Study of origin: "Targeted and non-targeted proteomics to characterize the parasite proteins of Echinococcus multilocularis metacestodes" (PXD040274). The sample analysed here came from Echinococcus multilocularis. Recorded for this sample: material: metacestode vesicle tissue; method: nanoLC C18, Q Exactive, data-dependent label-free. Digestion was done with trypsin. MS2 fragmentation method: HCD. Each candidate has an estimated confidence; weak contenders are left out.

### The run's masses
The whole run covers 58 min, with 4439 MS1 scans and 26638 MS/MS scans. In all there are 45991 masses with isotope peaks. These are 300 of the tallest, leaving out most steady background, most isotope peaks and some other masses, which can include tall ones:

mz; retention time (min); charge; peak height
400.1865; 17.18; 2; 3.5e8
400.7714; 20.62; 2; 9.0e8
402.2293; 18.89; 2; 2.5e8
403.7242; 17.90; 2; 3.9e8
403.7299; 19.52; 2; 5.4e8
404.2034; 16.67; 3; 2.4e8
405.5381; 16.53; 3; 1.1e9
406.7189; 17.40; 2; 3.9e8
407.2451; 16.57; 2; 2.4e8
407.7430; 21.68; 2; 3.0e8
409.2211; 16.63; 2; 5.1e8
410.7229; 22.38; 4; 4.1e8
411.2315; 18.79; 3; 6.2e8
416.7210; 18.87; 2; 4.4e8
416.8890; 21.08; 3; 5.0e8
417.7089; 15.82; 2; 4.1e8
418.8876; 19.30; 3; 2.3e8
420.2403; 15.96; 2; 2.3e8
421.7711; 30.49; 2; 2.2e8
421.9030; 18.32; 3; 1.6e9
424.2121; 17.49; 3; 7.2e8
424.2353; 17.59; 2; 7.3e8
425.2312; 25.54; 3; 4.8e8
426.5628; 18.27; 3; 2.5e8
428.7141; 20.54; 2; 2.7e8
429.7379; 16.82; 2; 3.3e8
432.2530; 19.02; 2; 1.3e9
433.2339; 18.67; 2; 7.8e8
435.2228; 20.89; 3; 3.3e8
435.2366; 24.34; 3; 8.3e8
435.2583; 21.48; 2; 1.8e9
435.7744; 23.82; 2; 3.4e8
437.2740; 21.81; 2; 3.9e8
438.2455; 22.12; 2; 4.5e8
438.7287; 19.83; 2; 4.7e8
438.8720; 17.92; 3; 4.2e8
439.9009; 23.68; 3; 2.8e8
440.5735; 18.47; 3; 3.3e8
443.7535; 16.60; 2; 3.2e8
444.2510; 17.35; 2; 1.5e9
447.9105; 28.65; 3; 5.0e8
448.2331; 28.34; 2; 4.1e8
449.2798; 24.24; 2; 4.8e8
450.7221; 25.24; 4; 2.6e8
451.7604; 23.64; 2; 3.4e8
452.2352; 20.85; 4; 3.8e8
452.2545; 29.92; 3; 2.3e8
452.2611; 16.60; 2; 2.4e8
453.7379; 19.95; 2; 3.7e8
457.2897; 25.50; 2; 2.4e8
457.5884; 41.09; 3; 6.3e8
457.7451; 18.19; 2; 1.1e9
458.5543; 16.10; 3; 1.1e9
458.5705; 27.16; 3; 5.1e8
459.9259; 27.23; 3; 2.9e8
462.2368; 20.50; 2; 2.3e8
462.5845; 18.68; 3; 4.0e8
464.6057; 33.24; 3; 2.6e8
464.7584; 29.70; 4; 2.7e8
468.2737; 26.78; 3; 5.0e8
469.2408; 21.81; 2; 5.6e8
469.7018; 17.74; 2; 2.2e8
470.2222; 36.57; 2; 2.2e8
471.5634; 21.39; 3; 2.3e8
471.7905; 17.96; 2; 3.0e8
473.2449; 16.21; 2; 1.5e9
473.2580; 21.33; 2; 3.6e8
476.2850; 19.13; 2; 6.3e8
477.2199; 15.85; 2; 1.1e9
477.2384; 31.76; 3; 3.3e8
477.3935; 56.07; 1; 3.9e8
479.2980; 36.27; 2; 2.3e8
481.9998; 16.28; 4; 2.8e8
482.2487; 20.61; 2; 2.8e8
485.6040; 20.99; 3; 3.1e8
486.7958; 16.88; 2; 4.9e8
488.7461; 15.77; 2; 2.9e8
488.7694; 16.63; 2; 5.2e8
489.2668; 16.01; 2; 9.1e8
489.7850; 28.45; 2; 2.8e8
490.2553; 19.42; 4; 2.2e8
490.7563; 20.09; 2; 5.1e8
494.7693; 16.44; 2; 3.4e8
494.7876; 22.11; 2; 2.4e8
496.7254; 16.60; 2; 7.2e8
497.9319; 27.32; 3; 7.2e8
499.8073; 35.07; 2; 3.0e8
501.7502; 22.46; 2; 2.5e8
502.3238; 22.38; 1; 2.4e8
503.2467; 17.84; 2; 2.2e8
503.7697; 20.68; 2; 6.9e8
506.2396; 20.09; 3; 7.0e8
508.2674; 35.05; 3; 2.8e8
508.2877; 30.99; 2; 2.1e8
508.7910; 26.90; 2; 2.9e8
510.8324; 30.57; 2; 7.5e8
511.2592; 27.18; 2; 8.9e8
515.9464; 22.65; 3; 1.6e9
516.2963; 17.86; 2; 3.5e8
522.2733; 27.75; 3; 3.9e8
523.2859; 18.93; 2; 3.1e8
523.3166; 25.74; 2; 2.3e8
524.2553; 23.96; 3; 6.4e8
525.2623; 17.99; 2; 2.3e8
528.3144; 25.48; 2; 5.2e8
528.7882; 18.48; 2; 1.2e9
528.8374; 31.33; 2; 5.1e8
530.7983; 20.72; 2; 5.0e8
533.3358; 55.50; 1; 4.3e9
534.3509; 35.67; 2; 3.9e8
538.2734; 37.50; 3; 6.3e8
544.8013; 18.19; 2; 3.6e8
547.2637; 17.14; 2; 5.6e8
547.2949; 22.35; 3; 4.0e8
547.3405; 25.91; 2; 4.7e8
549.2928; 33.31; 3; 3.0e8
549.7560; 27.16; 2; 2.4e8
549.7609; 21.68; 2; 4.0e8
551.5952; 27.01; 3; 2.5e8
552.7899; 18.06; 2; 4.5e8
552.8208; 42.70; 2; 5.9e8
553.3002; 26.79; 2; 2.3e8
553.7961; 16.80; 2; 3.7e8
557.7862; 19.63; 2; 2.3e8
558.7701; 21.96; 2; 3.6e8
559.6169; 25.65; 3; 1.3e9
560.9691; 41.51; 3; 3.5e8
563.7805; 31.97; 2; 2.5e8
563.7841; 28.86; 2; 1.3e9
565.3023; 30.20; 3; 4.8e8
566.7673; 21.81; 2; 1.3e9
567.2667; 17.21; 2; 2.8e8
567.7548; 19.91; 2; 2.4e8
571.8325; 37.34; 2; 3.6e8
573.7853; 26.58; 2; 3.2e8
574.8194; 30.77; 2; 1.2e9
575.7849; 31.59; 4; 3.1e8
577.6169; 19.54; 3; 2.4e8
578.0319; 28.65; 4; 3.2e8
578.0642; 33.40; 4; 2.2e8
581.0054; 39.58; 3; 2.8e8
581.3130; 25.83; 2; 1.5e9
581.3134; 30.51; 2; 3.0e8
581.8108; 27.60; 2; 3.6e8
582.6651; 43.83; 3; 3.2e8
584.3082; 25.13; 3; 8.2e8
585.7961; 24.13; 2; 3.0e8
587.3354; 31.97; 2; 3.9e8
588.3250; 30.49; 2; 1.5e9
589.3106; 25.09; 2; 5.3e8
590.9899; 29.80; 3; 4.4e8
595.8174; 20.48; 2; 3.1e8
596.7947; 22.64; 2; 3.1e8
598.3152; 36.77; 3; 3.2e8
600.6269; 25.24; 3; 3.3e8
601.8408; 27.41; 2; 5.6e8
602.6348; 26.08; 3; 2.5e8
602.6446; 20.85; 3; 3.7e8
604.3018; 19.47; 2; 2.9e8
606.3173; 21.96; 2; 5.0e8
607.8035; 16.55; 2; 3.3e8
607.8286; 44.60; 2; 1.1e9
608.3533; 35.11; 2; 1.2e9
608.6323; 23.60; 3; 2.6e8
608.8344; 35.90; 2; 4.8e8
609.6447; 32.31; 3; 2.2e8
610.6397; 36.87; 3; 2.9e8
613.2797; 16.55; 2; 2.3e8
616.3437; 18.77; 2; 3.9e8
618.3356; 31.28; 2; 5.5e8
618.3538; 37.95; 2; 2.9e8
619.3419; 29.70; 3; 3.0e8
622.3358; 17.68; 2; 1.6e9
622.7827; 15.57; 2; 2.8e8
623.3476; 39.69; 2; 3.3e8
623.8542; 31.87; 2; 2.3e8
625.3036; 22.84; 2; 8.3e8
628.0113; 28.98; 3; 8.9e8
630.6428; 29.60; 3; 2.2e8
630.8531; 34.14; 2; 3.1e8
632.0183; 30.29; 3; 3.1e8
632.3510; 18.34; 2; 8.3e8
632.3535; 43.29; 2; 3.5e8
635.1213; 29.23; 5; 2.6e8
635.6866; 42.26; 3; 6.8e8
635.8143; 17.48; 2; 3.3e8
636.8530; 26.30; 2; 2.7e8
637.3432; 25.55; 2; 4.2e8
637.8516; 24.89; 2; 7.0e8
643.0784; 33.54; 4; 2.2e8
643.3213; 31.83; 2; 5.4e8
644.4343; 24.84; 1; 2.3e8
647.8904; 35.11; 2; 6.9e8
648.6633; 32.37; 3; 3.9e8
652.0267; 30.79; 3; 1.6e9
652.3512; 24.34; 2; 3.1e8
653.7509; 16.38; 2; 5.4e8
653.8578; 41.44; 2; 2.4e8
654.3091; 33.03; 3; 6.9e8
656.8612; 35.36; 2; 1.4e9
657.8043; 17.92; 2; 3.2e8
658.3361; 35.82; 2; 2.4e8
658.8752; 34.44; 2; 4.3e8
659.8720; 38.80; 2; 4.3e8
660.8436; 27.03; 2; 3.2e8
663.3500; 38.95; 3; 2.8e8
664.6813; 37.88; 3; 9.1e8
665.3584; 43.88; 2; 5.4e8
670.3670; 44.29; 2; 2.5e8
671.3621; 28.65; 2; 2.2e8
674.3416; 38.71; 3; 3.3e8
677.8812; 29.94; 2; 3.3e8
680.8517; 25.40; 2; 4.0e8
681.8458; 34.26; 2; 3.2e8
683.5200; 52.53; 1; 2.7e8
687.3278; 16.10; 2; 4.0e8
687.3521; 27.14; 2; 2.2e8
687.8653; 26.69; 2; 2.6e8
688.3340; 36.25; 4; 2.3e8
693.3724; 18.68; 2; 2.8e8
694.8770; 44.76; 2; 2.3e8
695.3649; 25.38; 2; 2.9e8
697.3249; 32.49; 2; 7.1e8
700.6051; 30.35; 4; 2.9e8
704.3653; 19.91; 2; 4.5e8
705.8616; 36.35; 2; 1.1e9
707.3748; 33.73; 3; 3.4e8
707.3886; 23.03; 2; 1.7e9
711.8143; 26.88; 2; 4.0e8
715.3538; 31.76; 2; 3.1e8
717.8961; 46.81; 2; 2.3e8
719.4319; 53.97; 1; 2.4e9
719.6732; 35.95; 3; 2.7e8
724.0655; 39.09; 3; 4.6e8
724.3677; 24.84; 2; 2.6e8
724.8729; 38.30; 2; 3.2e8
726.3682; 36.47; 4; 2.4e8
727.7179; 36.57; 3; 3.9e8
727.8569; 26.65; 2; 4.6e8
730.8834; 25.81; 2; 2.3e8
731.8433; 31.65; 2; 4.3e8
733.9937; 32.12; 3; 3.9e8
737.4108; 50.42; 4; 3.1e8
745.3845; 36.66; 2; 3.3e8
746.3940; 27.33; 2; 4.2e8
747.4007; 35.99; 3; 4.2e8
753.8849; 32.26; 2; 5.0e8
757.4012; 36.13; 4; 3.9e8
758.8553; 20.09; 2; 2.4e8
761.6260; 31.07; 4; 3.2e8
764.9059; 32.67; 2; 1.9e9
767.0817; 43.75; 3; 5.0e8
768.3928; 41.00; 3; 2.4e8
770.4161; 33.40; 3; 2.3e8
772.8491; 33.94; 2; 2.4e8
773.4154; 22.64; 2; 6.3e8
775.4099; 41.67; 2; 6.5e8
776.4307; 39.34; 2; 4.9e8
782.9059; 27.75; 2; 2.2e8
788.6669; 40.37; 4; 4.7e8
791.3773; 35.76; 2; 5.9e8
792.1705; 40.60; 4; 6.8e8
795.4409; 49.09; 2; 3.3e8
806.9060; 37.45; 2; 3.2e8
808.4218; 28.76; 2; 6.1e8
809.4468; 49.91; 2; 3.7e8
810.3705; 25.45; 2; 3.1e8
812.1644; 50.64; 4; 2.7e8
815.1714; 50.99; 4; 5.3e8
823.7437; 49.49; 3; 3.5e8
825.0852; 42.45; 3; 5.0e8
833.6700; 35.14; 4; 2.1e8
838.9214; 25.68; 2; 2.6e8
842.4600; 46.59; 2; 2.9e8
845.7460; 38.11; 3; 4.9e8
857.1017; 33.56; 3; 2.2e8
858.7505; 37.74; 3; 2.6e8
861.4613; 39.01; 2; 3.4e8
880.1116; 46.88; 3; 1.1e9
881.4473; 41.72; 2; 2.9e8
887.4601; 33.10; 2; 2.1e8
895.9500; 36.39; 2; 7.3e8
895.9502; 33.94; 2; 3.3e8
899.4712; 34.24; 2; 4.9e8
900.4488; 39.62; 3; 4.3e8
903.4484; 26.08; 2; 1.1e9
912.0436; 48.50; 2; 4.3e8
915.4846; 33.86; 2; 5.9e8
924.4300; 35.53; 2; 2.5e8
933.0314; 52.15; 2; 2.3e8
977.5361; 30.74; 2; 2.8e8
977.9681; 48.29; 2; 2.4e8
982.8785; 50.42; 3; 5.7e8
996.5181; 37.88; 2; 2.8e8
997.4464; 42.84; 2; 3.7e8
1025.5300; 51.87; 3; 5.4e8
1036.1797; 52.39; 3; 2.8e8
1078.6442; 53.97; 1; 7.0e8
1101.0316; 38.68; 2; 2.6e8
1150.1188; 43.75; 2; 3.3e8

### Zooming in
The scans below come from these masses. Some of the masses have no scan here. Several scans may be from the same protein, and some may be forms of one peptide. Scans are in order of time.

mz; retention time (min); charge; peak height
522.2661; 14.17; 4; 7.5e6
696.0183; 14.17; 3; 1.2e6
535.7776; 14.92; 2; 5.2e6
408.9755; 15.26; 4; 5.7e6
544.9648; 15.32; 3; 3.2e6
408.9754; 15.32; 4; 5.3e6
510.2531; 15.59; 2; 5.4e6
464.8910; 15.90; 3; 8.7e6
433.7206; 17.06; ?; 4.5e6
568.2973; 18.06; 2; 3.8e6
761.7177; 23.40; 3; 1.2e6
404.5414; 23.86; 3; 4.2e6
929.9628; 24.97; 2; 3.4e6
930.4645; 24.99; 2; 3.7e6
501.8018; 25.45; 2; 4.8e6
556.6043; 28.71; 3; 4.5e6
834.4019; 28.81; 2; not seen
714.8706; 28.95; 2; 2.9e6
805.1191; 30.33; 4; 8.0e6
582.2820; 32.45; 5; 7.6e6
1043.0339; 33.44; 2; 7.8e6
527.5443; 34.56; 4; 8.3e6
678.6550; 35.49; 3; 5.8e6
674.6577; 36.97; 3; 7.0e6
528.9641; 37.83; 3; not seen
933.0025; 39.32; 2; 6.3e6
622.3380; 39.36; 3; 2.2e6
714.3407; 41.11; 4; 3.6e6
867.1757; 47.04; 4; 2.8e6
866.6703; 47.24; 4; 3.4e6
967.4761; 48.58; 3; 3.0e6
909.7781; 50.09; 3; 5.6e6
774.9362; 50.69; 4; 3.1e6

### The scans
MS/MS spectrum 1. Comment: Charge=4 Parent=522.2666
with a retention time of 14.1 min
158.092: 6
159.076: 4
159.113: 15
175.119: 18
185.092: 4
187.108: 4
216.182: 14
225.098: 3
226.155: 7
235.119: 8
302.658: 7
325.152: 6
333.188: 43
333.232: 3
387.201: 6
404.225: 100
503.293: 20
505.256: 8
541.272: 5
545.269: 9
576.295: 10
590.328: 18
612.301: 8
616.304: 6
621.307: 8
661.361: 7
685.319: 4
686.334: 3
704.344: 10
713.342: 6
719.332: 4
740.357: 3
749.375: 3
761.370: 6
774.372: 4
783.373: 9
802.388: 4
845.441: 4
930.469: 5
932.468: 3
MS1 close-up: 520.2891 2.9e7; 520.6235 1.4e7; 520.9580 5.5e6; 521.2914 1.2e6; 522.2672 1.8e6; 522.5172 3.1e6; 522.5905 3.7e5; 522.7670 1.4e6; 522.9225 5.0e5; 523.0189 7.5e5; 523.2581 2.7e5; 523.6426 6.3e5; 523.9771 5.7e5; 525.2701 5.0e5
Ions assigned:
ion	m/z
y1	175.119
y3	333.188
y4	404.225
y5	503.293
y6	590.328
y7	661.361
y9	845.441
y10	932.468
y14++	686.334
b2	226.155
b9	930.469
b12++	621.307
b14++	713.342
y1-NH3	158.092
y4-NH3	387.201
y16-H2O++	761.370
b12-H2O++	612.301
b14-H2O++	704.344
b15-NH3++	740.357
b16-H2O++	783.373
int AS	159.076
int SV-CO	159.113
int SP	185.092
int SV	187.108
int HS	225.098
int PH	235.119
Top candidate: KPPHSPASQHSSPSASVAGTR
Probability correct: 99%
From: Alveolar soft part sarcoma chromosome (EmuJ_001106000, A0A068YEU1)

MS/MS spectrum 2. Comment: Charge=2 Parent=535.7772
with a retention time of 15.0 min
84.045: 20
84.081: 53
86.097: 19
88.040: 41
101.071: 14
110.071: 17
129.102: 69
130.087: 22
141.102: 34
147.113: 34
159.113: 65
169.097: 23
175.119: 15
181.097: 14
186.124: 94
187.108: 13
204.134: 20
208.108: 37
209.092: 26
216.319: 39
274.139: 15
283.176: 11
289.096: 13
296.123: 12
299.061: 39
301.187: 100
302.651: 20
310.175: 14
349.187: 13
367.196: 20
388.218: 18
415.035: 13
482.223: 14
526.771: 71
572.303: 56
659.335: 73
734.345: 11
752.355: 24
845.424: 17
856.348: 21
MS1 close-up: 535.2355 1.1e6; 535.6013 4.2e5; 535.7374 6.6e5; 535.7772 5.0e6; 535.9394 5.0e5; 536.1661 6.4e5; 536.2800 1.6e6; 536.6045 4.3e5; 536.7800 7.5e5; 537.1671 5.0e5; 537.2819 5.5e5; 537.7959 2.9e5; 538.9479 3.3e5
Ions assigned:
ion	m/z
y1	147.113
y2	204.134
y3	301.187
y4	388.218
y6	572.303
y7	659.335
y1-H2O	129.102
y1-NH3	130.087
y2-H2O	186.124
y2-NH3	187.108
y3-H2O	283.176
b2-H2O	208.108
b2-NH3	209.092
b3-NH3	296.123
b5-NH3	482.223
b8-H2O	752.355
a1	101.071
parent-H2O++	526.771
int SVS	274.139
immonium Q-NH3	84.045
immonium K-NH3	84.081
Top candidate: QPSVSPSSPGK
Probability correct: 99%
From: Alveolar soft part sarcoma chromosome (EmuJ_001106000, A0A068YEU1)

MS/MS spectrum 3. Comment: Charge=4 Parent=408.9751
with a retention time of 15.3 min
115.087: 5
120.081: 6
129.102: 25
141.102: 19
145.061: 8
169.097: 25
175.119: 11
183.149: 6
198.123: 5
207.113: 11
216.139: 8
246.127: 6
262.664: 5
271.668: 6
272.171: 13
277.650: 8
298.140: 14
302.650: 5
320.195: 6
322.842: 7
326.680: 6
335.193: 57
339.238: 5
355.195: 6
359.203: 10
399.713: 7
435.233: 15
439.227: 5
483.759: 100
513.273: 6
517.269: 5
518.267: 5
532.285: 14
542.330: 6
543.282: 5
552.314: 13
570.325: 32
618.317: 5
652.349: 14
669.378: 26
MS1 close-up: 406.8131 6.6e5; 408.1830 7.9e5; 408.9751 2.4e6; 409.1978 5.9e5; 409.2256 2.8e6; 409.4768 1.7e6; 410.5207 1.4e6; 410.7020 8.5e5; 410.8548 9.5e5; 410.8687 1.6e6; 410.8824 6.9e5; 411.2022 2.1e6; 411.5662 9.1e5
Ions assigned:
ion	m/z
y1	175.119
y2	272.171
y6	669.378
y6++	335.193
y7++	399.713
y8++	435.233
y9++	483.759
y9+++	322.842
y10++	532.285
y10+++	355.195
b2	145.061
b6	570.325
y6-NH3	652.349
y6-NH3++	326.680
b5-H2O	439.227
b6-H2O	552.314
a6	542.330
int PA-CO	141.102
int PA	169.097
int PAE	298.140
int KPL	339.238
Top candidate: SGSKPLPPAEPGSRPR
Probability correct: 99%
From: Fat inducing protein 1 (EmuJ_000497900, A0A068XZP3)

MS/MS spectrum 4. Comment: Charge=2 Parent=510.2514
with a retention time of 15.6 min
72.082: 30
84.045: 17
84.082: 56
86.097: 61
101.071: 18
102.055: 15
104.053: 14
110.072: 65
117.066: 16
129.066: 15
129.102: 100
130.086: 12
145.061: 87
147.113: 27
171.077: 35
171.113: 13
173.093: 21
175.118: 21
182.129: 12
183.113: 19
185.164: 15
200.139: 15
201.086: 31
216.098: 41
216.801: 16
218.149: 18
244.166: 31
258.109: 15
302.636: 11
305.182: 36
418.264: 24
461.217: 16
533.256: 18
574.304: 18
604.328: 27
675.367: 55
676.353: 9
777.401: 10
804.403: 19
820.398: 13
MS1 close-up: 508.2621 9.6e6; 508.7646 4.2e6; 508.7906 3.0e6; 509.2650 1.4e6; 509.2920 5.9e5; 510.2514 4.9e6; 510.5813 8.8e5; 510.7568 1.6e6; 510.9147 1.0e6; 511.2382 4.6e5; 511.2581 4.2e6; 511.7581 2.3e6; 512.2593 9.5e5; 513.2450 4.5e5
Ions assigned:
ion	m/z
y1	147.113
y2	218.149
y3	305.182
y4	418.264
y6	604.328
y7	675.367
y8	804.403
b2	145.061
b3	216.098
y1-H2O	129.102
y1-NH3	130.086
y2-H2O	200.139
a2	117.066
int GAE	258.109
immonium E-H2O	84.045
immonium K-NH3	84.082
immonium L/I	86.097
immonium E	102.055
Top candidate: SGAEAADISAK
Probability correct: 90%
From: Alveolar soft part sarcoma chromosome (EmuJ_001106000, A0A068YEU1)

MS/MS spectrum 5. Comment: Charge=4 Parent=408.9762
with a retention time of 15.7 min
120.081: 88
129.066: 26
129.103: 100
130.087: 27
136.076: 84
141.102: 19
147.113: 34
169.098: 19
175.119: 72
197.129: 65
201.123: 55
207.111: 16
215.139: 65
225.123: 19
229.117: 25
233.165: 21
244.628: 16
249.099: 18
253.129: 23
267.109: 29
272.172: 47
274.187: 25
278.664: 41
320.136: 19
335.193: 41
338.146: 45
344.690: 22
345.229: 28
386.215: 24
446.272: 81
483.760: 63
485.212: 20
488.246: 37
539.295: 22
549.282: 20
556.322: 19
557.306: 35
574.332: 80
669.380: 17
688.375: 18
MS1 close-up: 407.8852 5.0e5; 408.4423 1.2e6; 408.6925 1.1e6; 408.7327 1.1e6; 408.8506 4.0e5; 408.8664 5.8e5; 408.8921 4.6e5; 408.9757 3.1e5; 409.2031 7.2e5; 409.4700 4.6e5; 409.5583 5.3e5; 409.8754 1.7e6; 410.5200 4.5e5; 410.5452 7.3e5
Same precursor as scan 3 and at about the same time. The peaks in common include scan 3's y1, y2, y6, y6++ and y9++.
Ions assigned:
ion	m/z
y1	175.119
y2	272.172
y6	669.380
y6++	335.193
y9++	483.760
Top candidate: SGSKPLPPAEPGSRPR
Probability correct: 90%
From: Fat inducing protein 1 (EmuJ_000497900, A0A068XZP3)

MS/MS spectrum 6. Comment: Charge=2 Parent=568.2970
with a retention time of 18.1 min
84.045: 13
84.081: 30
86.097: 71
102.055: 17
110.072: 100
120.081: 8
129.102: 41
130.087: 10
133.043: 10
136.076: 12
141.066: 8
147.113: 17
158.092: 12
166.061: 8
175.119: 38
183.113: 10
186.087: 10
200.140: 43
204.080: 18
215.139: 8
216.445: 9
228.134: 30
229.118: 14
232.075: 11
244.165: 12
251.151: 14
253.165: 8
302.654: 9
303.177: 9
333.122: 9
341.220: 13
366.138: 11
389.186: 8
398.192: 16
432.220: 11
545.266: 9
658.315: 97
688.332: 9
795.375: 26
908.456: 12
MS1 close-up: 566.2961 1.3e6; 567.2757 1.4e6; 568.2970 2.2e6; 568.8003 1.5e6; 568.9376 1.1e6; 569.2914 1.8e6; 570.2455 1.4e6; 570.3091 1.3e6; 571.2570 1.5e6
Ions assigned:
ion	m/z
y1	175.119
y3	303.177
y4	432.220
y6	658.315
y7	795.375
y7++	398.192
y8	908.456
b2	228.134
b3	341.220
y1-NH3	158.092
y7-H2O++	389.186
a2	200.140
int LH	251.151
immonium E-H2O	84.045
immonium L/I	86.097
immonium E	102.055
immonium H	110.072
Top candidate: NLLHPEEAGR
Probability correct: 99%
From: Alveolar soft part sarcoma chromosome (EmuJ_001106000, A0A068YEU1)

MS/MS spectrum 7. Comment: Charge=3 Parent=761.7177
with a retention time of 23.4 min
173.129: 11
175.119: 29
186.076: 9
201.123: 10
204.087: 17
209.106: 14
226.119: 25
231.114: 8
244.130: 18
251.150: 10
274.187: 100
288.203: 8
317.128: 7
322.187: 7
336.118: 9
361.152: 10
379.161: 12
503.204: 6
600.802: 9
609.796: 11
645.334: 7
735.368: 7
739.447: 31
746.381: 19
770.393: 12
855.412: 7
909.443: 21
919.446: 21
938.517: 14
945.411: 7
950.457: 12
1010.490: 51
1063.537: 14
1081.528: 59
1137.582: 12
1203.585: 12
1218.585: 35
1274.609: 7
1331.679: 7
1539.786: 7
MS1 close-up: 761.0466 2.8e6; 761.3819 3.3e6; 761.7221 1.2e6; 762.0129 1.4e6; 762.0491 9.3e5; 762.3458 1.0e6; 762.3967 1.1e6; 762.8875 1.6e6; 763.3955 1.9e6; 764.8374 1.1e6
Ions assigned:
ion	m/z
y1	175.119
y2	274.187
y5	645.334
y6	746.381
y7	909.443
y8	1010.490
y9	1081.528
y10	1218.585
y10++	609.796
y11	1331.679
y14++	855.412
y16++	919.446
b2	201.123
b7	735.368
b9	950.457
b10	1063.537
b11++	600.802
a2	173.129
int HA	209.106
int DK	244.130
int IH	251.150
int IHA	322.187
int YSQ-H2O	361.152
int YSQ	379.161
Top candidate: LSDKGAYSQIHATYTQQDVR via the M+2 peak
Probability correct: 99%
From: Beta-hexosaminidase (EmuJ_000901900, A0A068YGA1)

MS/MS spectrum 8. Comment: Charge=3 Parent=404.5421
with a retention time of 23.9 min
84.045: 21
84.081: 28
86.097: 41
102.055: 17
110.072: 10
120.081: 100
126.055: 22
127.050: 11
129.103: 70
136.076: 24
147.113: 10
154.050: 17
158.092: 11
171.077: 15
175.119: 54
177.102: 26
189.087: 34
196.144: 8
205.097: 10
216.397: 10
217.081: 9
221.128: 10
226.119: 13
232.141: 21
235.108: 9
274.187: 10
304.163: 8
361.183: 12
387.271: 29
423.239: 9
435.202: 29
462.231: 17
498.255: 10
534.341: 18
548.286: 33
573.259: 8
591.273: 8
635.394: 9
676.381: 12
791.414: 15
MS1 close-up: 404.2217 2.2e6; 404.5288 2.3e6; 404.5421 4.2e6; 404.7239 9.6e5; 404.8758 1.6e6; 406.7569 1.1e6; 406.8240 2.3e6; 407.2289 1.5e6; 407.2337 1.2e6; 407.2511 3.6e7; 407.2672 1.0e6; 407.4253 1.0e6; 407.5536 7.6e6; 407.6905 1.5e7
Ions assigned:
ion	m/z
y1	175.119
y2	232.141
y3	361.183
y4	462.231
y5	591.273
b3	423.239
y1-NH3	158.092
y5-H2O	573.259
immonium E-H2O	84.045
immonium K-NH3	84.081
immonium E	102.055
immonium F	120.081
Top candidate: FKFPTETEGR
Probability correct: 99%
From: Alveolar soft part sarcoma chromosome (EmuJ_001106000, A0A068YEU1)

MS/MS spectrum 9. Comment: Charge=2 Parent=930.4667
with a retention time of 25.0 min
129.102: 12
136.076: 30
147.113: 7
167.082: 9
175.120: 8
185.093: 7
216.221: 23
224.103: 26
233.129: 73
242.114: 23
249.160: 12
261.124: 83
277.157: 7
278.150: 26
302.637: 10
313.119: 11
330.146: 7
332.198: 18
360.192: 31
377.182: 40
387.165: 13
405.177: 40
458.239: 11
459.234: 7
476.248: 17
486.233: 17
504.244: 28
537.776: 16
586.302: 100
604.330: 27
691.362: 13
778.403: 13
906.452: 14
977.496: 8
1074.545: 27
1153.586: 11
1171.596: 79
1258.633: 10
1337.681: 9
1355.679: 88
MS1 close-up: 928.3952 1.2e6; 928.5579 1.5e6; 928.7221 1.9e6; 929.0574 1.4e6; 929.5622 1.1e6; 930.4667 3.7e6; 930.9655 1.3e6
Ions assigned:
ion	m/z
y1	147.113
y6	604.330
y7	691.362
y8	778.403
y10	906.452
y11	977.496
y12	1074.545
y12++	537.776
y13	1171.596
y13++	586.302
y14	1258.633
y15	1355.679
b3	242.114
b4	405.177
b5	504.244
y1-H2O	129.102
y13-H2O	1153.586
y15-H2O	1337.681
b3-H2O	224.103
b4-H2O	387.165
b5-H2O	486.233
a4	377.182
a5	476.248
int SP-H2O	167.082
int SP	185.093
int PY-CO	233.129
int PY	261.124
int PYV	360.192
immonium Y	136.076
Top candidate: GSPYVPSPPAGASSPTTGTK via the M+1 peak
Probability correct: 99%
From: Alveolar soft part sarcoma chromosome (EmuJ_001106000, A0A068YEU1)

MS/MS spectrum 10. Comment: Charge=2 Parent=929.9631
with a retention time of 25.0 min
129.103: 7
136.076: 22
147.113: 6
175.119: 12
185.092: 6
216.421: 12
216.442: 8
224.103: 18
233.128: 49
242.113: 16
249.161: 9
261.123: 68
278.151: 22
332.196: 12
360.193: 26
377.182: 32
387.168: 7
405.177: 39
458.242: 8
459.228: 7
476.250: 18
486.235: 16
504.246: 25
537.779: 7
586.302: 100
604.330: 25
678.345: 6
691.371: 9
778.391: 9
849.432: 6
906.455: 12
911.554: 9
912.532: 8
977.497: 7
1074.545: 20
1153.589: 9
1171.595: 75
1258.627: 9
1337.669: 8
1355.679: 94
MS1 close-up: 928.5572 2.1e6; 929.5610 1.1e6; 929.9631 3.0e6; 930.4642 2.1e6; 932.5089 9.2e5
Ions assigned:
ion	m/z
y1	147.113
y6	604.330
y8	778.391
y9	849.432
y10	906.455
y11	977.497
y12	1074.545
y12++	537.779
y13	1171.595
y13++	586.302
y14	1258.627
y15	1355.679
y15++	678.345
b3	242.113
b4	405.177
b5	504.246
y1-H2O	129.103
y13-H2O	1153.589
y15-H2O	1337.669
b3-H2O	224.103
b4-H2O	387.168
b5-H2O	486.235
a4	377.182
a5	476.250
int SP	185.092
int PY-CO	233.128
int PY	261.123
int PYV	360.193
immonium Y	136.076
Top candidate: GSPYVPSPPAGASSPTTGTK
Probability correct: 99%
From: Alveolar soft part sarcoma chromosome (EmuJ_001106000, A0A068YEU1)

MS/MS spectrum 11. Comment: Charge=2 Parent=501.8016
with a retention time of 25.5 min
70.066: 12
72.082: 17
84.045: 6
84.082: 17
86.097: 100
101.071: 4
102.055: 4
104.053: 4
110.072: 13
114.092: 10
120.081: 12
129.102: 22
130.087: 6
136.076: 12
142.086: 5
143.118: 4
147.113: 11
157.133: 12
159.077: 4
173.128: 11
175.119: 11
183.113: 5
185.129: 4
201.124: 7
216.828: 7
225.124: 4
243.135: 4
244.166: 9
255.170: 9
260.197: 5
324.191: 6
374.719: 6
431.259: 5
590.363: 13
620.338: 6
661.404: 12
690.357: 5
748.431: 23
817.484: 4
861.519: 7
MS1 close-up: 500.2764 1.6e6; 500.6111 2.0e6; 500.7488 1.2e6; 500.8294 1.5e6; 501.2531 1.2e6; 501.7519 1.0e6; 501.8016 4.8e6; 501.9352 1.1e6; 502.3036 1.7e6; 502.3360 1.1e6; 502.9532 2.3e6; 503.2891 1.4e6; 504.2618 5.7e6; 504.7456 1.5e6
Ions assigned:
ion	m/z
y1	147.113
y5	590.363
y6	661.404
y7	748.431
y7++	374.719
y8	861.519
y8++	431.259
b1	142.086
b2	255.170
y1-H2O	129.102
y1-NH3	130.087
b3-H2O	324.191
a1	114.092
int SA	159.077
int LS-CO	173.128
int LS-H2O	183.113
int LS	201.124
immonium V	72.082
immonium K-NH3	84.082
immonium L/I	86.097
Top candidate: (+42.01)-VLSASSLRK
Probability correct: 99%
From: Fat inducing protein 1 (EmuJ_000497900, A0A068XZP3)

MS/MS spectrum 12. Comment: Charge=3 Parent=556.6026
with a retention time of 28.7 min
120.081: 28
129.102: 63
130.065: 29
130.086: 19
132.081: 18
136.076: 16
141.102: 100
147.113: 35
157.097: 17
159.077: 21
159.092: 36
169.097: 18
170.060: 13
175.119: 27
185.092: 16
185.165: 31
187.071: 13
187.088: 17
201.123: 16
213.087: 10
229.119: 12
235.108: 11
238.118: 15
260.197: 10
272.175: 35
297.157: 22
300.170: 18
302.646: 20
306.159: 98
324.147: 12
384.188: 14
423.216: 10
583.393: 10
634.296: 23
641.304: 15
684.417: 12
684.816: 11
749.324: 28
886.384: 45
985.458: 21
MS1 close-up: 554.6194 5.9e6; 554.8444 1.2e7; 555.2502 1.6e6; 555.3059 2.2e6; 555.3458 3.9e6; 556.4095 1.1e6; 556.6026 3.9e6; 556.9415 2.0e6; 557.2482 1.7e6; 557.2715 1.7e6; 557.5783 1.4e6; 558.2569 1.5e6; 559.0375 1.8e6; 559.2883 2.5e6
Ions assigned:
ion	m/z
y1	175.119
y2	306.159
y5	634.296
y6	749.324
y7	886.384
y8	985.458
y11++	641.304
y12++	684.816
b2	300.170
a2	272.175
int PAQ	297.157
int SPAQ	384.188
immonium W	159.092
Top candidate: LWSPAQVHDVNDMR
Probability correct: 99%
From: Beta-hexosaminidase (EmuJ_000901900, A0A068YGA1)

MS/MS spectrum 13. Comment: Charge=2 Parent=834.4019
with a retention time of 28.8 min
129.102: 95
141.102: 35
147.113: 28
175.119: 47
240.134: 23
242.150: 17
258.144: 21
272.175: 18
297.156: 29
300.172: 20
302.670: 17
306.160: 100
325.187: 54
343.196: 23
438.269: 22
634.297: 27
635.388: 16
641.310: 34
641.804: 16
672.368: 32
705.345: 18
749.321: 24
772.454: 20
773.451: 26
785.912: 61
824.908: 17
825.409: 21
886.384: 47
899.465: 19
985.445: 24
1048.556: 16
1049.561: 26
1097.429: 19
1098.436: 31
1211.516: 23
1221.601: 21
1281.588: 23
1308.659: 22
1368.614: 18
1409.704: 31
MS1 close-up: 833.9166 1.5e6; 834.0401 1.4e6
Same neutral mass as scan 12, in a different charge state and at about the same time. Shared peaks include scan 12's b2, y1, y2, y5, y6, y7, y8 and y11++.
Ions assigned:
ion	m/z
y1	175.119
y2	306.160
y5	634.297
y6	749.321
y7	886.384
y8	985.445
y11	1281.588
y11++	641.310
y12	1368.614
b2	300.172
a2	272.175
parent-H2O++	825.409
int PAQ	297.156
Top candidate: LWSPAQVHDVNDMR
Probability correct: 99%
From: Beta-hexosaminidase (EmuJ_000901900, A0A068YGA1)

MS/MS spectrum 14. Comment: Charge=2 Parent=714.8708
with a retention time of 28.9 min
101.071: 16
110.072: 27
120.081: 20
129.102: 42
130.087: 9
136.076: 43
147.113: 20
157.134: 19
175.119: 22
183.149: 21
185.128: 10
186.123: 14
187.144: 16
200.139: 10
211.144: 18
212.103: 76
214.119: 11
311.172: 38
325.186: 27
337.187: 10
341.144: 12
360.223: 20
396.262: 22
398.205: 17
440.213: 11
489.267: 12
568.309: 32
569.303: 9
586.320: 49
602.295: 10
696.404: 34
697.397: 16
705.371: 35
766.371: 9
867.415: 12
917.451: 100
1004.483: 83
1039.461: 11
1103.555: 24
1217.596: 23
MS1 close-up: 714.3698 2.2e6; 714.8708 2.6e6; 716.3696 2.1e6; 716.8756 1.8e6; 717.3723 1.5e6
Ions assigned:
ion	m/z
y1	175.119
y6	705.371
y8	917.451
y9	1004.483
y10	1103.555
y11	1217.596
b2	211.144
b3	325.186
a2	183.149
int PNV	311.172
int PNVS	398.205
immonium Q	101.071
Top candidate: LPNVSPDTVQAMR via the M+1 peak
Probability correct: 99%
From: Fat inducing protein 1 (EmuJ_000497900, A0A068XZP3)

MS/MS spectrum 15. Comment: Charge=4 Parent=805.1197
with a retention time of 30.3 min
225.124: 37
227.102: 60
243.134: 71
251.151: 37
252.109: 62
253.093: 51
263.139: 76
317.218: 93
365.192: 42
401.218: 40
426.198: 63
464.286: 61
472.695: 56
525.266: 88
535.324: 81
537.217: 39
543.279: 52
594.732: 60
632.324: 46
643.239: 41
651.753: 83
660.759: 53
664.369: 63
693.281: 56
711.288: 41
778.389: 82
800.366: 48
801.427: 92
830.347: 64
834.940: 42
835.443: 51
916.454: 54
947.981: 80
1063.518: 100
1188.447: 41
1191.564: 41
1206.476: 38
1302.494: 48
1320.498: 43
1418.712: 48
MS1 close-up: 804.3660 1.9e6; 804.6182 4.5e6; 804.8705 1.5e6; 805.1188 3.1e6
Ions assigned: -
Top candidate: no reliable match

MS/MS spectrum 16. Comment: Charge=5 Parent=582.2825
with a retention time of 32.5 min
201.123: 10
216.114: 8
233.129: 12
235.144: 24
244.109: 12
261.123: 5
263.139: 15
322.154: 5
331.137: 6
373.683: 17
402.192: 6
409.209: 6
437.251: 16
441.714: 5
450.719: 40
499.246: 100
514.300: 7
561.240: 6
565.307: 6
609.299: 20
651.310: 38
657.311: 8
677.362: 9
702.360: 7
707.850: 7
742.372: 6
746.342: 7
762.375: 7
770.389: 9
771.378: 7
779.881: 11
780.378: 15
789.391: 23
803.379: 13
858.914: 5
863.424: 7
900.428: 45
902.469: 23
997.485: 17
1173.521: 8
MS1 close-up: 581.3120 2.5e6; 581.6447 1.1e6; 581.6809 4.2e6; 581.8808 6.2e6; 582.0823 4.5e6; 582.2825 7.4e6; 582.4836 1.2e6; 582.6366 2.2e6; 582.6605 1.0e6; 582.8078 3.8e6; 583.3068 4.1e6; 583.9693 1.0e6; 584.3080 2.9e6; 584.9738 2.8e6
Ions assigned: -
Top candidate: not identified

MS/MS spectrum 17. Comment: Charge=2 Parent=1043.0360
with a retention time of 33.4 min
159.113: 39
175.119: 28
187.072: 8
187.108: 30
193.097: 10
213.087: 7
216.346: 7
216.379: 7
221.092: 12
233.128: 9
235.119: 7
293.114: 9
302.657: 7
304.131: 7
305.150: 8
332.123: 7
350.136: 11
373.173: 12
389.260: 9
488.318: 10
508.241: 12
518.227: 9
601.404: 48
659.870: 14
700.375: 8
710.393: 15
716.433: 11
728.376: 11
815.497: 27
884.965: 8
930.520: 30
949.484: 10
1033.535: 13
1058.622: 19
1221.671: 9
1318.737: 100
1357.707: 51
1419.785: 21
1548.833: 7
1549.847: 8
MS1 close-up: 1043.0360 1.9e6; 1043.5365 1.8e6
Ions assigned:
ion	m/z
y1	175.119
y4	488.318
y5	601.404
y6	716.433
y7	815.497
y8	930.520
y9	1058.622
y10	1221.671
y11	1318.737
y11++	659.870
y12	1419.785
y12++	710.393
y13	1548.833
y15++	884.965
y16++	949.484
b2	187.108
b4	373.173
b5-H2O	518.227
a2	159.113
parent-H2O++	1033.535
int EG	187.072
int GY-CO	193.097
int GY	221.092
int YE	293.114
int EGY-H2O	332.123
int EGY	350.136
y13 isotope	1549.847
Top candidate: SVEGYETPYKDVDIVTIR via the M+1 peak
Probability correct: 90%
From: Isocitrate dehydrogenase [NAD] subunit, mitochondrial (EmuJ_000344100, A0A068XZT3)

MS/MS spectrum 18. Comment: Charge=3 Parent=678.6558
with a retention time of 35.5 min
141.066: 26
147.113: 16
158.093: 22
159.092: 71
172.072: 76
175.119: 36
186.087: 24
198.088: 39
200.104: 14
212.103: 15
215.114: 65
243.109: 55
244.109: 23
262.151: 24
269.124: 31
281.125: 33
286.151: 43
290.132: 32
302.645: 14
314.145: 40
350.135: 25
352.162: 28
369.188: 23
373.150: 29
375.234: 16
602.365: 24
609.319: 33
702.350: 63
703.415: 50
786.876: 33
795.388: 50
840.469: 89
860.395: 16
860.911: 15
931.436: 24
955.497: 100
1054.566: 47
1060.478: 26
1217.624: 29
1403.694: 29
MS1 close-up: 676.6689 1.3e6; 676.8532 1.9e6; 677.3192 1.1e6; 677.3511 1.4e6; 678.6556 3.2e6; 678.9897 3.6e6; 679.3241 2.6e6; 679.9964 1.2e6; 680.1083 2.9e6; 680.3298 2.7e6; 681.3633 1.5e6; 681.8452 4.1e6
Ions assigned:
ion	m/z
y1	175.119
y2	262.151
y3	375.234
y5	602.365
y6	703.415
y7	840.469
y8	955.497
y9	1054.566
y10	1217.624
y10++	609.319
y12	1403.694
y12++	702.350
y13++	795.388
y14++	860.911
b3	172.072
b4	243.109
b5	314.145
y1-NH3	158.093
y13-NH3++	786.876
a4	215.114
a5	286.151
int GGA	186.087
int GAA	200.104
int WG	244.109
int GEY	350.135
int VDH	352.162
int WGE	373.150
immonium W	159.092
Top candidate: GGGAAMWGEYVDHTNLISR
Probability correct: 99%
From: Beta-hexosaminidase (EmuJ_000901900, A0A068YGA1)

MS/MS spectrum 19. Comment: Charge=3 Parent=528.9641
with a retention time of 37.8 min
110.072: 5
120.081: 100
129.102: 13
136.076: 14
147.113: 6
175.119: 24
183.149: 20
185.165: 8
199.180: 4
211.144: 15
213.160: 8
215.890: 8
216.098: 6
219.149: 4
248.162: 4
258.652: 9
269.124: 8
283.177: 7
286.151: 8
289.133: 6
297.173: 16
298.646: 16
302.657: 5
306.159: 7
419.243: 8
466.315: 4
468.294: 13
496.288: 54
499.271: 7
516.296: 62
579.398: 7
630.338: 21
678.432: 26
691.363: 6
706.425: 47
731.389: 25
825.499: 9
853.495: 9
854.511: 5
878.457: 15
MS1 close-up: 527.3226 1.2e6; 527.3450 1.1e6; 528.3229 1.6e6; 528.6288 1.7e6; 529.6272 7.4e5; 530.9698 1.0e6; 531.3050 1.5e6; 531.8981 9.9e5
Ions assigned:
ion	m/z
y1	175.119
y2	306.159
y3	419.243
y4	516.296
y4++	258.652
y5	630.338
y6	731.389
y7	878.457
b2	286.151
b4	496.288
b5++	297.173
b6	706.425
b7	853.495
y2-NH3	289.133
y4-NH3	499.271
b2-NH3	269.124
a4	468.294
a6	678.432
a7	825.499
int PI-CO	183.149
int PI	211.144
int TN	216.098
immonium F	120.081
Top candidate: ERPIPLFTNPLMR via the M+1 peak
Probability correct: 90%

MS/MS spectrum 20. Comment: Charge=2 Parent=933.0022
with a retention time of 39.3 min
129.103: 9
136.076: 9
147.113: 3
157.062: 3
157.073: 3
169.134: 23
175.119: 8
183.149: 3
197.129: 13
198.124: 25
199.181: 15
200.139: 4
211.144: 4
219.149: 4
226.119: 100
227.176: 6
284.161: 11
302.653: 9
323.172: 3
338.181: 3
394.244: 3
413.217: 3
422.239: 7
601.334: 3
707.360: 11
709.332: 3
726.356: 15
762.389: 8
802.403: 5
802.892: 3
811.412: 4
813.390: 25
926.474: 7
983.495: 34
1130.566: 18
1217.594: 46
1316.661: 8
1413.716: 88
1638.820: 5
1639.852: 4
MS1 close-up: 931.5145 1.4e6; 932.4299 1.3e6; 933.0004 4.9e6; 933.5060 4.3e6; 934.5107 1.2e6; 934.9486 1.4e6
Ions assigned:
ion	m/z
y1	175.119
y2	338.181
y5	726.356
y6	813.390
y7	926.474
y8	983.495
y9	1130.566
y10	1217.594
y11	1316.661
y12	1413.716
y12++	707.360
y14	1638.820
b2	227.176
y5-NH3	709.332
y13-H2O++	762.389
y14-NH3++	811.412
a2	199.181
int PV-CO	169.134
int IP-CO	183.149
int PV	197.129
int PQ-CO	198.124
int IP	211.144
int PQ	226.119
int PVS	284.161
int PQP	323.172
int PQPV	422.239
int PVSFGI	601.334
immonium Y	136.076
Top candidate: LIPQPVSFGISPQYYR
Probability correct: 99%
From: Beta-hexosaminidase (EmuJ_000901900, A0A068YGA1)

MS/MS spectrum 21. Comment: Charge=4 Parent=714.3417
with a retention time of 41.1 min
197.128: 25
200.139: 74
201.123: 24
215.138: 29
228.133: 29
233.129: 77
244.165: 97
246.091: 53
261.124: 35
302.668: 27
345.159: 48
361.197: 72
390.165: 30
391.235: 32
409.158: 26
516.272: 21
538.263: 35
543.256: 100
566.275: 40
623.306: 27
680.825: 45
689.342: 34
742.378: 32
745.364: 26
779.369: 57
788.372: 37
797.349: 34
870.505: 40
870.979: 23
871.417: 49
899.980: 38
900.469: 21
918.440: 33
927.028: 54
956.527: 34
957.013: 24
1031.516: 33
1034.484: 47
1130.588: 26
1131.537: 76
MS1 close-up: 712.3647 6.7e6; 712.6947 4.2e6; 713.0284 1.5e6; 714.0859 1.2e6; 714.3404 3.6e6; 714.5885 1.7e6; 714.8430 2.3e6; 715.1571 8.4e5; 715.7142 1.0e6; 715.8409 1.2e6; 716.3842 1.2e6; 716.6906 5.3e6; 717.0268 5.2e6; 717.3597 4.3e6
Ions assigned:
ion	m/z
y2	244.165
y3	391.235
y6	742.378
y7	871.417
y8	1034.484
y9	1131.537
y9++	566.275
b2	246.091
b3	345.159
b7	918.440
b8	1031.516
b8++	516.272
b9	1130.588
b10++	623.306
b11++	680.825
b13++	788.372
b13-H2O++	779.369
int PY-CO	233.129
int PY	261.124
int PYE	390.165
Top candidate: MNVLHWHIVDDQSFPYESYTFPK via the M+1 peak
Probability correct: 99%
From: Beta-hexosaminidase (EmuJ_000901900, A0A068YGA1)

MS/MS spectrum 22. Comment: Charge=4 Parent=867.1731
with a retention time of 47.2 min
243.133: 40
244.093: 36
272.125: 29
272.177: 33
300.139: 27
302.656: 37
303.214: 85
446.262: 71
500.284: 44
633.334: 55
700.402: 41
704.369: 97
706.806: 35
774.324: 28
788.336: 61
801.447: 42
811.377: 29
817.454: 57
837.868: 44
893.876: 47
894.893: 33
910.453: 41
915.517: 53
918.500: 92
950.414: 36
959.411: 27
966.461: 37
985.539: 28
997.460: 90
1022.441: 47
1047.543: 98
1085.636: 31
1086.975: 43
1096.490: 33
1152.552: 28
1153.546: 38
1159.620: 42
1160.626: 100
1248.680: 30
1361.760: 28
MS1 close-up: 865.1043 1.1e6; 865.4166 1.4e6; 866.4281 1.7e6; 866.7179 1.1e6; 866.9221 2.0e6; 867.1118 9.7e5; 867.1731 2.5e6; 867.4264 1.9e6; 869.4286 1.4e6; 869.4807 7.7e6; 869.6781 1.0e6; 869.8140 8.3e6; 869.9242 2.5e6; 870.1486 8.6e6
Ions assigned:
ion	m/z
y2	303.214
y5	633.334
y6	704.369
y7	817.454
y8	918.500
y9	1047.543
y10	1160.626
b2	243.133
b8	966.461
b9	1152.552
b16-H2O++	893.876
b17-H2O++	950.414
b19-H2O++	1086.975
int QD	244.093
int IWSI	500.284
b9 isotope	1153.546
Top candidate: LEDSHRVEWSGC(+57.02)SSSSIWSILETLASQDKR via the M+2 peak
Probability correct: 90%
From: Alveolar soft part sarcoma chromosome (EmuJ_001106000, A0A068YEU1)

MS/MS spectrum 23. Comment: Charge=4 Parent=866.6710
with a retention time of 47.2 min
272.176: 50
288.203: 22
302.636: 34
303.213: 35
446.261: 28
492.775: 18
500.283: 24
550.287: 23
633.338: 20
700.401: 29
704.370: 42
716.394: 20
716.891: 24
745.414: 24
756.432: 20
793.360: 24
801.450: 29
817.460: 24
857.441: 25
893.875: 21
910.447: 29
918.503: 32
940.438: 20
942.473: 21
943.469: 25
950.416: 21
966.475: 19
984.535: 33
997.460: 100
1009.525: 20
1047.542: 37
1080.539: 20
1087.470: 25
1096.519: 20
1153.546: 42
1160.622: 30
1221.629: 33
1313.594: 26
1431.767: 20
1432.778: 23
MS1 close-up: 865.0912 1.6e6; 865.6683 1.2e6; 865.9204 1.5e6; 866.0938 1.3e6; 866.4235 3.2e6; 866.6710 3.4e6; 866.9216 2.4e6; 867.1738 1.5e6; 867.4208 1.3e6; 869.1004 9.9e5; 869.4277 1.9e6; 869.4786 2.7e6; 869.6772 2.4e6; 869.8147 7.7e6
Ions assigned:
ion	m/z
y2	303.213
y5	633.338
y6	704.370
y7	817.460
y8	918.503
y9	1047.542
y10	1160.622
b8	966.475
b16-H2O++	893.875
b17-H2O++	950.416
b19-NH3++	1087.470
Top candidate: LEDSHRVEWSGC(+57.02)SSSSIWSILETLASQDKR
Probability correct: 90%
From: Alveolar soft part sarcoma chromosome (EmuJ_001106000, A0A068YEU1)

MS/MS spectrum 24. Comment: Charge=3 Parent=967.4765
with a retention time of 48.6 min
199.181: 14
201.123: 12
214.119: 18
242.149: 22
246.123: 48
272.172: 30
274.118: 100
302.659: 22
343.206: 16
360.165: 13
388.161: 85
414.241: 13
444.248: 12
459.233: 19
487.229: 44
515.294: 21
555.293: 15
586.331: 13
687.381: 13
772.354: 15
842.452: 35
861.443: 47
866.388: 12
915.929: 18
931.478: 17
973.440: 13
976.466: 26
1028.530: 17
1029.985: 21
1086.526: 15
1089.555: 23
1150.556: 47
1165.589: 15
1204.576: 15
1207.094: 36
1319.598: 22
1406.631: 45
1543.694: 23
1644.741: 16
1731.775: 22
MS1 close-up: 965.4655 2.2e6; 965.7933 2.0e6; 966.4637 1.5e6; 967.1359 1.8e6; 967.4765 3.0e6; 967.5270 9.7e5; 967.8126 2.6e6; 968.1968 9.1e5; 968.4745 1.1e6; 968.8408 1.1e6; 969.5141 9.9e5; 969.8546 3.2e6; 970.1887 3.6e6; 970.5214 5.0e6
Ions assigned:
ion	m/z
y2	272.172
y3	343.206
y4	414.241
y5	515.294
y6	586.331
y7	687.381
y9	861.443
y10	976.466
y11	1089.555
y12	1204.576
y13	1319.598
y14	1406.631
y15	1543.694
y15++	772.354
y16	1644.741
y17	1731.775
y17++	866.388
y18++	915.929
y19++	973.440
y20++	1029.985
y21++	1086.526
y23++	1150.556
y24++	1207.094
b2	274.118
b3	388.161
b4	487.229
a2	246.123
a3	360.165
a4	459.233
int NV	214.119
int LGA	242.149
Top candidate: SWNVLGALLDVSTHSDDLDSSTATAAPR via the M+1 peak
Probability correct: 99%
From: Fat inducing protein 1 (EmuJ_000497900, A0A068XZP3)

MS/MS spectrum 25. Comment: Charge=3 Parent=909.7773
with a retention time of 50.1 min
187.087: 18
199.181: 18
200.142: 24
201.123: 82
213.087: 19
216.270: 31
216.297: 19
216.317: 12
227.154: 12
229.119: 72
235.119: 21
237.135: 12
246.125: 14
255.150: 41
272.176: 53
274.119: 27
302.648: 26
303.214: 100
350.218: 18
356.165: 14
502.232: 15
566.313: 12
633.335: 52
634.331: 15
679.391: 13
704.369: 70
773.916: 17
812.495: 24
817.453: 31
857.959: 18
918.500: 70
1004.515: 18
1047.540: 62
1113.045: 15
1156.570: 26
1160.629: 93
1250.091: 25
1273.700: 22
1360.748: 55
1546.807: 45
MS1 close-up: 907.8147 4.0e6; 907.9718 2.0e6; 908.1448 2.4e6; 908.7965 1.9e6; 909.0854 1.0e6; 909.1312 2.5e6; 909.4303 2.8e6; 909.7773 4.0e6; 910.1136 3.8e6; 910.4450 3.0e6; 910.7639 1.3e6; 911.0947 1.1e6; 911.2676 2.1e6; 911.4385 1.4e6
Ions assigned:
ion	m/z
y2	303.214
y5	633.335
y6	704.369
y7	817.453
y8	918.500
y9	1047.540
y10	1160.629
y11	1273.700
y12	1360.748
y13	1546.807
y13++	773.916
y18++	1004.515
y20++	1113.045
y21++	1156.570
b2	229.119
b4	502.232
a2	201.123
int WS-CO	246.125
int WS	274.119
Top candidate: VEWSGC(+57.02)SSSSIWSILETLASQDKR via the M+1 peak
Probability correct: 99%
From: Alveolar soft part sarcoma chromosome (EmuJ_001106000, A0A068YEU1)

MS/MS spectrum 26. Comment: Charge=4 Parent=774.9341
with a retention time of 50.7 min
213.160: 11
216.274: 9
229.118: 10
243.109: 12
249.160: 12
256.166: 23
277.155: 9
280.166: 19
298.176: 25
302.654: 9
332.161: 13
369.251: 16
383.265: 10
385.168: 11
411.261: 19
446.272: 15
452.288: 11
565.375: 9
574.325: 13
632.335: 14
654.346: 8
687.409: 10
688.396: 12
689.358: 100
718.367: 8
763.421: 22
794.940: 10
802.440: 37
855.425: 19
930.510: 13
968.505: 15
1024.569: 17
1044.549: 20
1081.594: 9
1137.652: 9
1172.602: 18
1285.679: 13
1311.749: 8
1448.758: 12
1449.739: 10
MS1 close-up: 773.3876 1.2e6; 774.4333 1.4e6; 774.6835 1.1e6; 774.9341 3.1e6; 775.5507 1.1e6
Ions assigned:
ion	m/z
y4	446.272
y6	632.335
y7	689.358
y8	802.440
y9	930.510
y10	1044.549
y11	1172.602
y12	1285.679
y13	1448.758
b3	256.166
b4	369.251
b11	1024.569
b12	1137.652
b6-H2O	565.375
int LV	213.160
int QN	243.109
int IY-CO	249.160
int IY	277.155
int VPT-H2O	280.166
int VPT	298.176
int LVPT	411.261
int PTVIY	574.325
int PTVIYL	687.409
Top candidate: IAALLTPTADGLVPTVIYLQNQIGGEASLR via the M+2 peak
Probability correct: 90%
From: Alveolar soft part sarcoma chromosome (EmuJ_001106000, A0A068YEU1)

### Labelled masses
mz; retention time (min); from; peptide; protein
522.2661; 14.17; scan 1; KPPHSPASQHSSPSASVAGTR; Alveolar soft part sarcoma chromosome (A0A068YEU1)
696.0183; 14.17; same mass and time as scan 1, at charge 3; KPPHSPASQHSSPSASVAGTR; Alveolar soft part sarcoma chromosome (A0A068YEU1)
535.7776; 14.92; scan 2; QPSVSPSSPGK; Alveolar soft part sarcoma chromosome (A0A068YEU1)
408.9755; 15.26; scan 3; SGSKPLPPAEPGSRPR; Fat inducing protein 1 (A0A068XZP3)
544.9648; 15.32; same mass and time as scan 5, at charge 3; SGSKPLPPAEPGSRPR; Fat inducing protein 1 (A0A068XZP3)
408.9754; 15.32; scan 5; SGSKPLPPAEPGSRPR; Fat inducing protein 1 (A0A068XZP3)
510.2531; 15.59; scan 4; SGAEAADISAK; Alveolar soft part sarcoma chromosome (A0A068YEU1)
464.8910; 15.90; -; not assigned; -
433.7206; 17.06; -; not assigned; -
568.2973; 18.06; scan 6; NLLHPEEAGR; Alveolar soft part sarcoma chromosome (A0A068YEU1)
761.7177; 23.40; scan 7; LSDKGAYSQIHATYTQQDVR via the M+2 peak; Beta-hexosaminidase (A0A068YGA1)
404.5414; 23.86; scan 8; FKFPTETEGR; Alveolar soft part sarcoma chromosome (A0A068YEU1)
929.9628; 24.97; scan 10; GSPYVPSPPAGASSPTTGTK; Alveolar soft part sarcoma chromosome (A0A068YEU1)
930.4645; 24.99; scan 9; GSPYVPSPPAGASSPTTGTK via the M+1 peak; Alveolar soft part sarcoma chromosome (A0A068YEU1)
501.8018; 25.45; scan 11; (+42.01)-VLSASSLRK; Fat inducing protein 1 (A0A068XZP3)
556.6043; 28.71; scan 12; LWSPAQVHDVNDMR; Beta-hexosaminidase (A0A068YGA1)
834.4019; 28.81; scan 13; LWSPAQVHDVNDMR; Beta-hexosaminidase (A0A068YGA1)
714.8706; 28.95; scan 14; LPNVSPDTVQAMR via the M+1 peak; Fat inducing protein 1 (A0A068XZP3)
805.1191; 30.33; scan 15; not assigned; -
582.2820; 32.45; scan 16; not assigned; -
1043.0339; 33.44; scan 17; SVEGYETPYKDVDIVTIR via the M+1 peak; Isocitrate dehydrogenase [NAD] subunit, mitochondrial (A0A068XZT3)
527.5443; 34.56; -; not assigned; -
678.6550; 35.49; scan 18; GGGAAMWGEYVDHTNLISR; Beta-hexosaminidase (A0A068YGA1)
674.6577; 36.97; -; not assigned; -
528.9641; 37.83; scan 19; ERPIPLFTNPLMR via the M+1 peak; -
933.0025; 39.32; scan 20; LIPQPVSFGISPQYYR; Beta-hexosaminidase (A0A068YGA1)
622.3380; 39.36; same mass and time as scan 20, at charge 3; LIPQPVSFGISPQYYR; Beta-hexosaminidase (A0A068YGA1)
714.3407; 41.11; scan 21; MNVLHWHIVDDQSFPYESYTFPK via the M+1 peak; Beta-hexosaminidase (A0A068YGA1)
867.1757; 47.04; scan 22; LEDSHRVEWSGC(+57.02)SSSSIWSILETLASQDKR via the M+2 peak; Alveolar soft part sarcoma chromosome (A0A068YEU1)
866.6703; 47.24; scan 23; LEDSHRVEWSGC(+57.02)SSSSIWSILETLASQDKR; Alveolar soft part sarcoma chromosome (A0A068YEU1)
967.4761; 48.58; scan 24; SWNVLGALLDVSTHSDDLDSSTATAAPR via the M+1 peak; Fat inducing protein 1 (A0A068XZP3)
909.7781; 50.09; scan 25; VEWSGC(+57.02)SSSSIWSILETLASQDKR via the M+1 peak; Alveolar soft part sarcoma chromosome (A0A068YEU1)
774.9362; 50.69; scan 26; IAALLTPTADGLVPTVIYLQNQIGGEASLR via the M+2 peak; Alveolar soft part sarcoma chromosome (A0A068YEU1)

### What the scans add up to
- Scans 1, 2, 4, 6, 8, 9, 10, 22, 23, 25 and 26: 9 peptides of Alveolar soft part sarcoma chromosome (EmuJ_001106000, A0A068YEU1). These scans cover residues 93-152, 183-234, 385-404 and 578-588 of its 596 residues.
- Scans 3, 5, 11, 14 and 24: 4 peptides of Fat inducing protein 1 (EmuJ_000497900, A0A068XZP3). These scans cover residues 2-10, 14-29 and 216-256 of its 343 residues.
- Scans 7, 12, 13, 18, 20 and 21: 5 peptides of Beta-hexosaminidase (EmuJ_000901900, A0A068YGA1). These scans cover residues 21-36, 188-230, 444-462 and 474-487 of its 516 residues.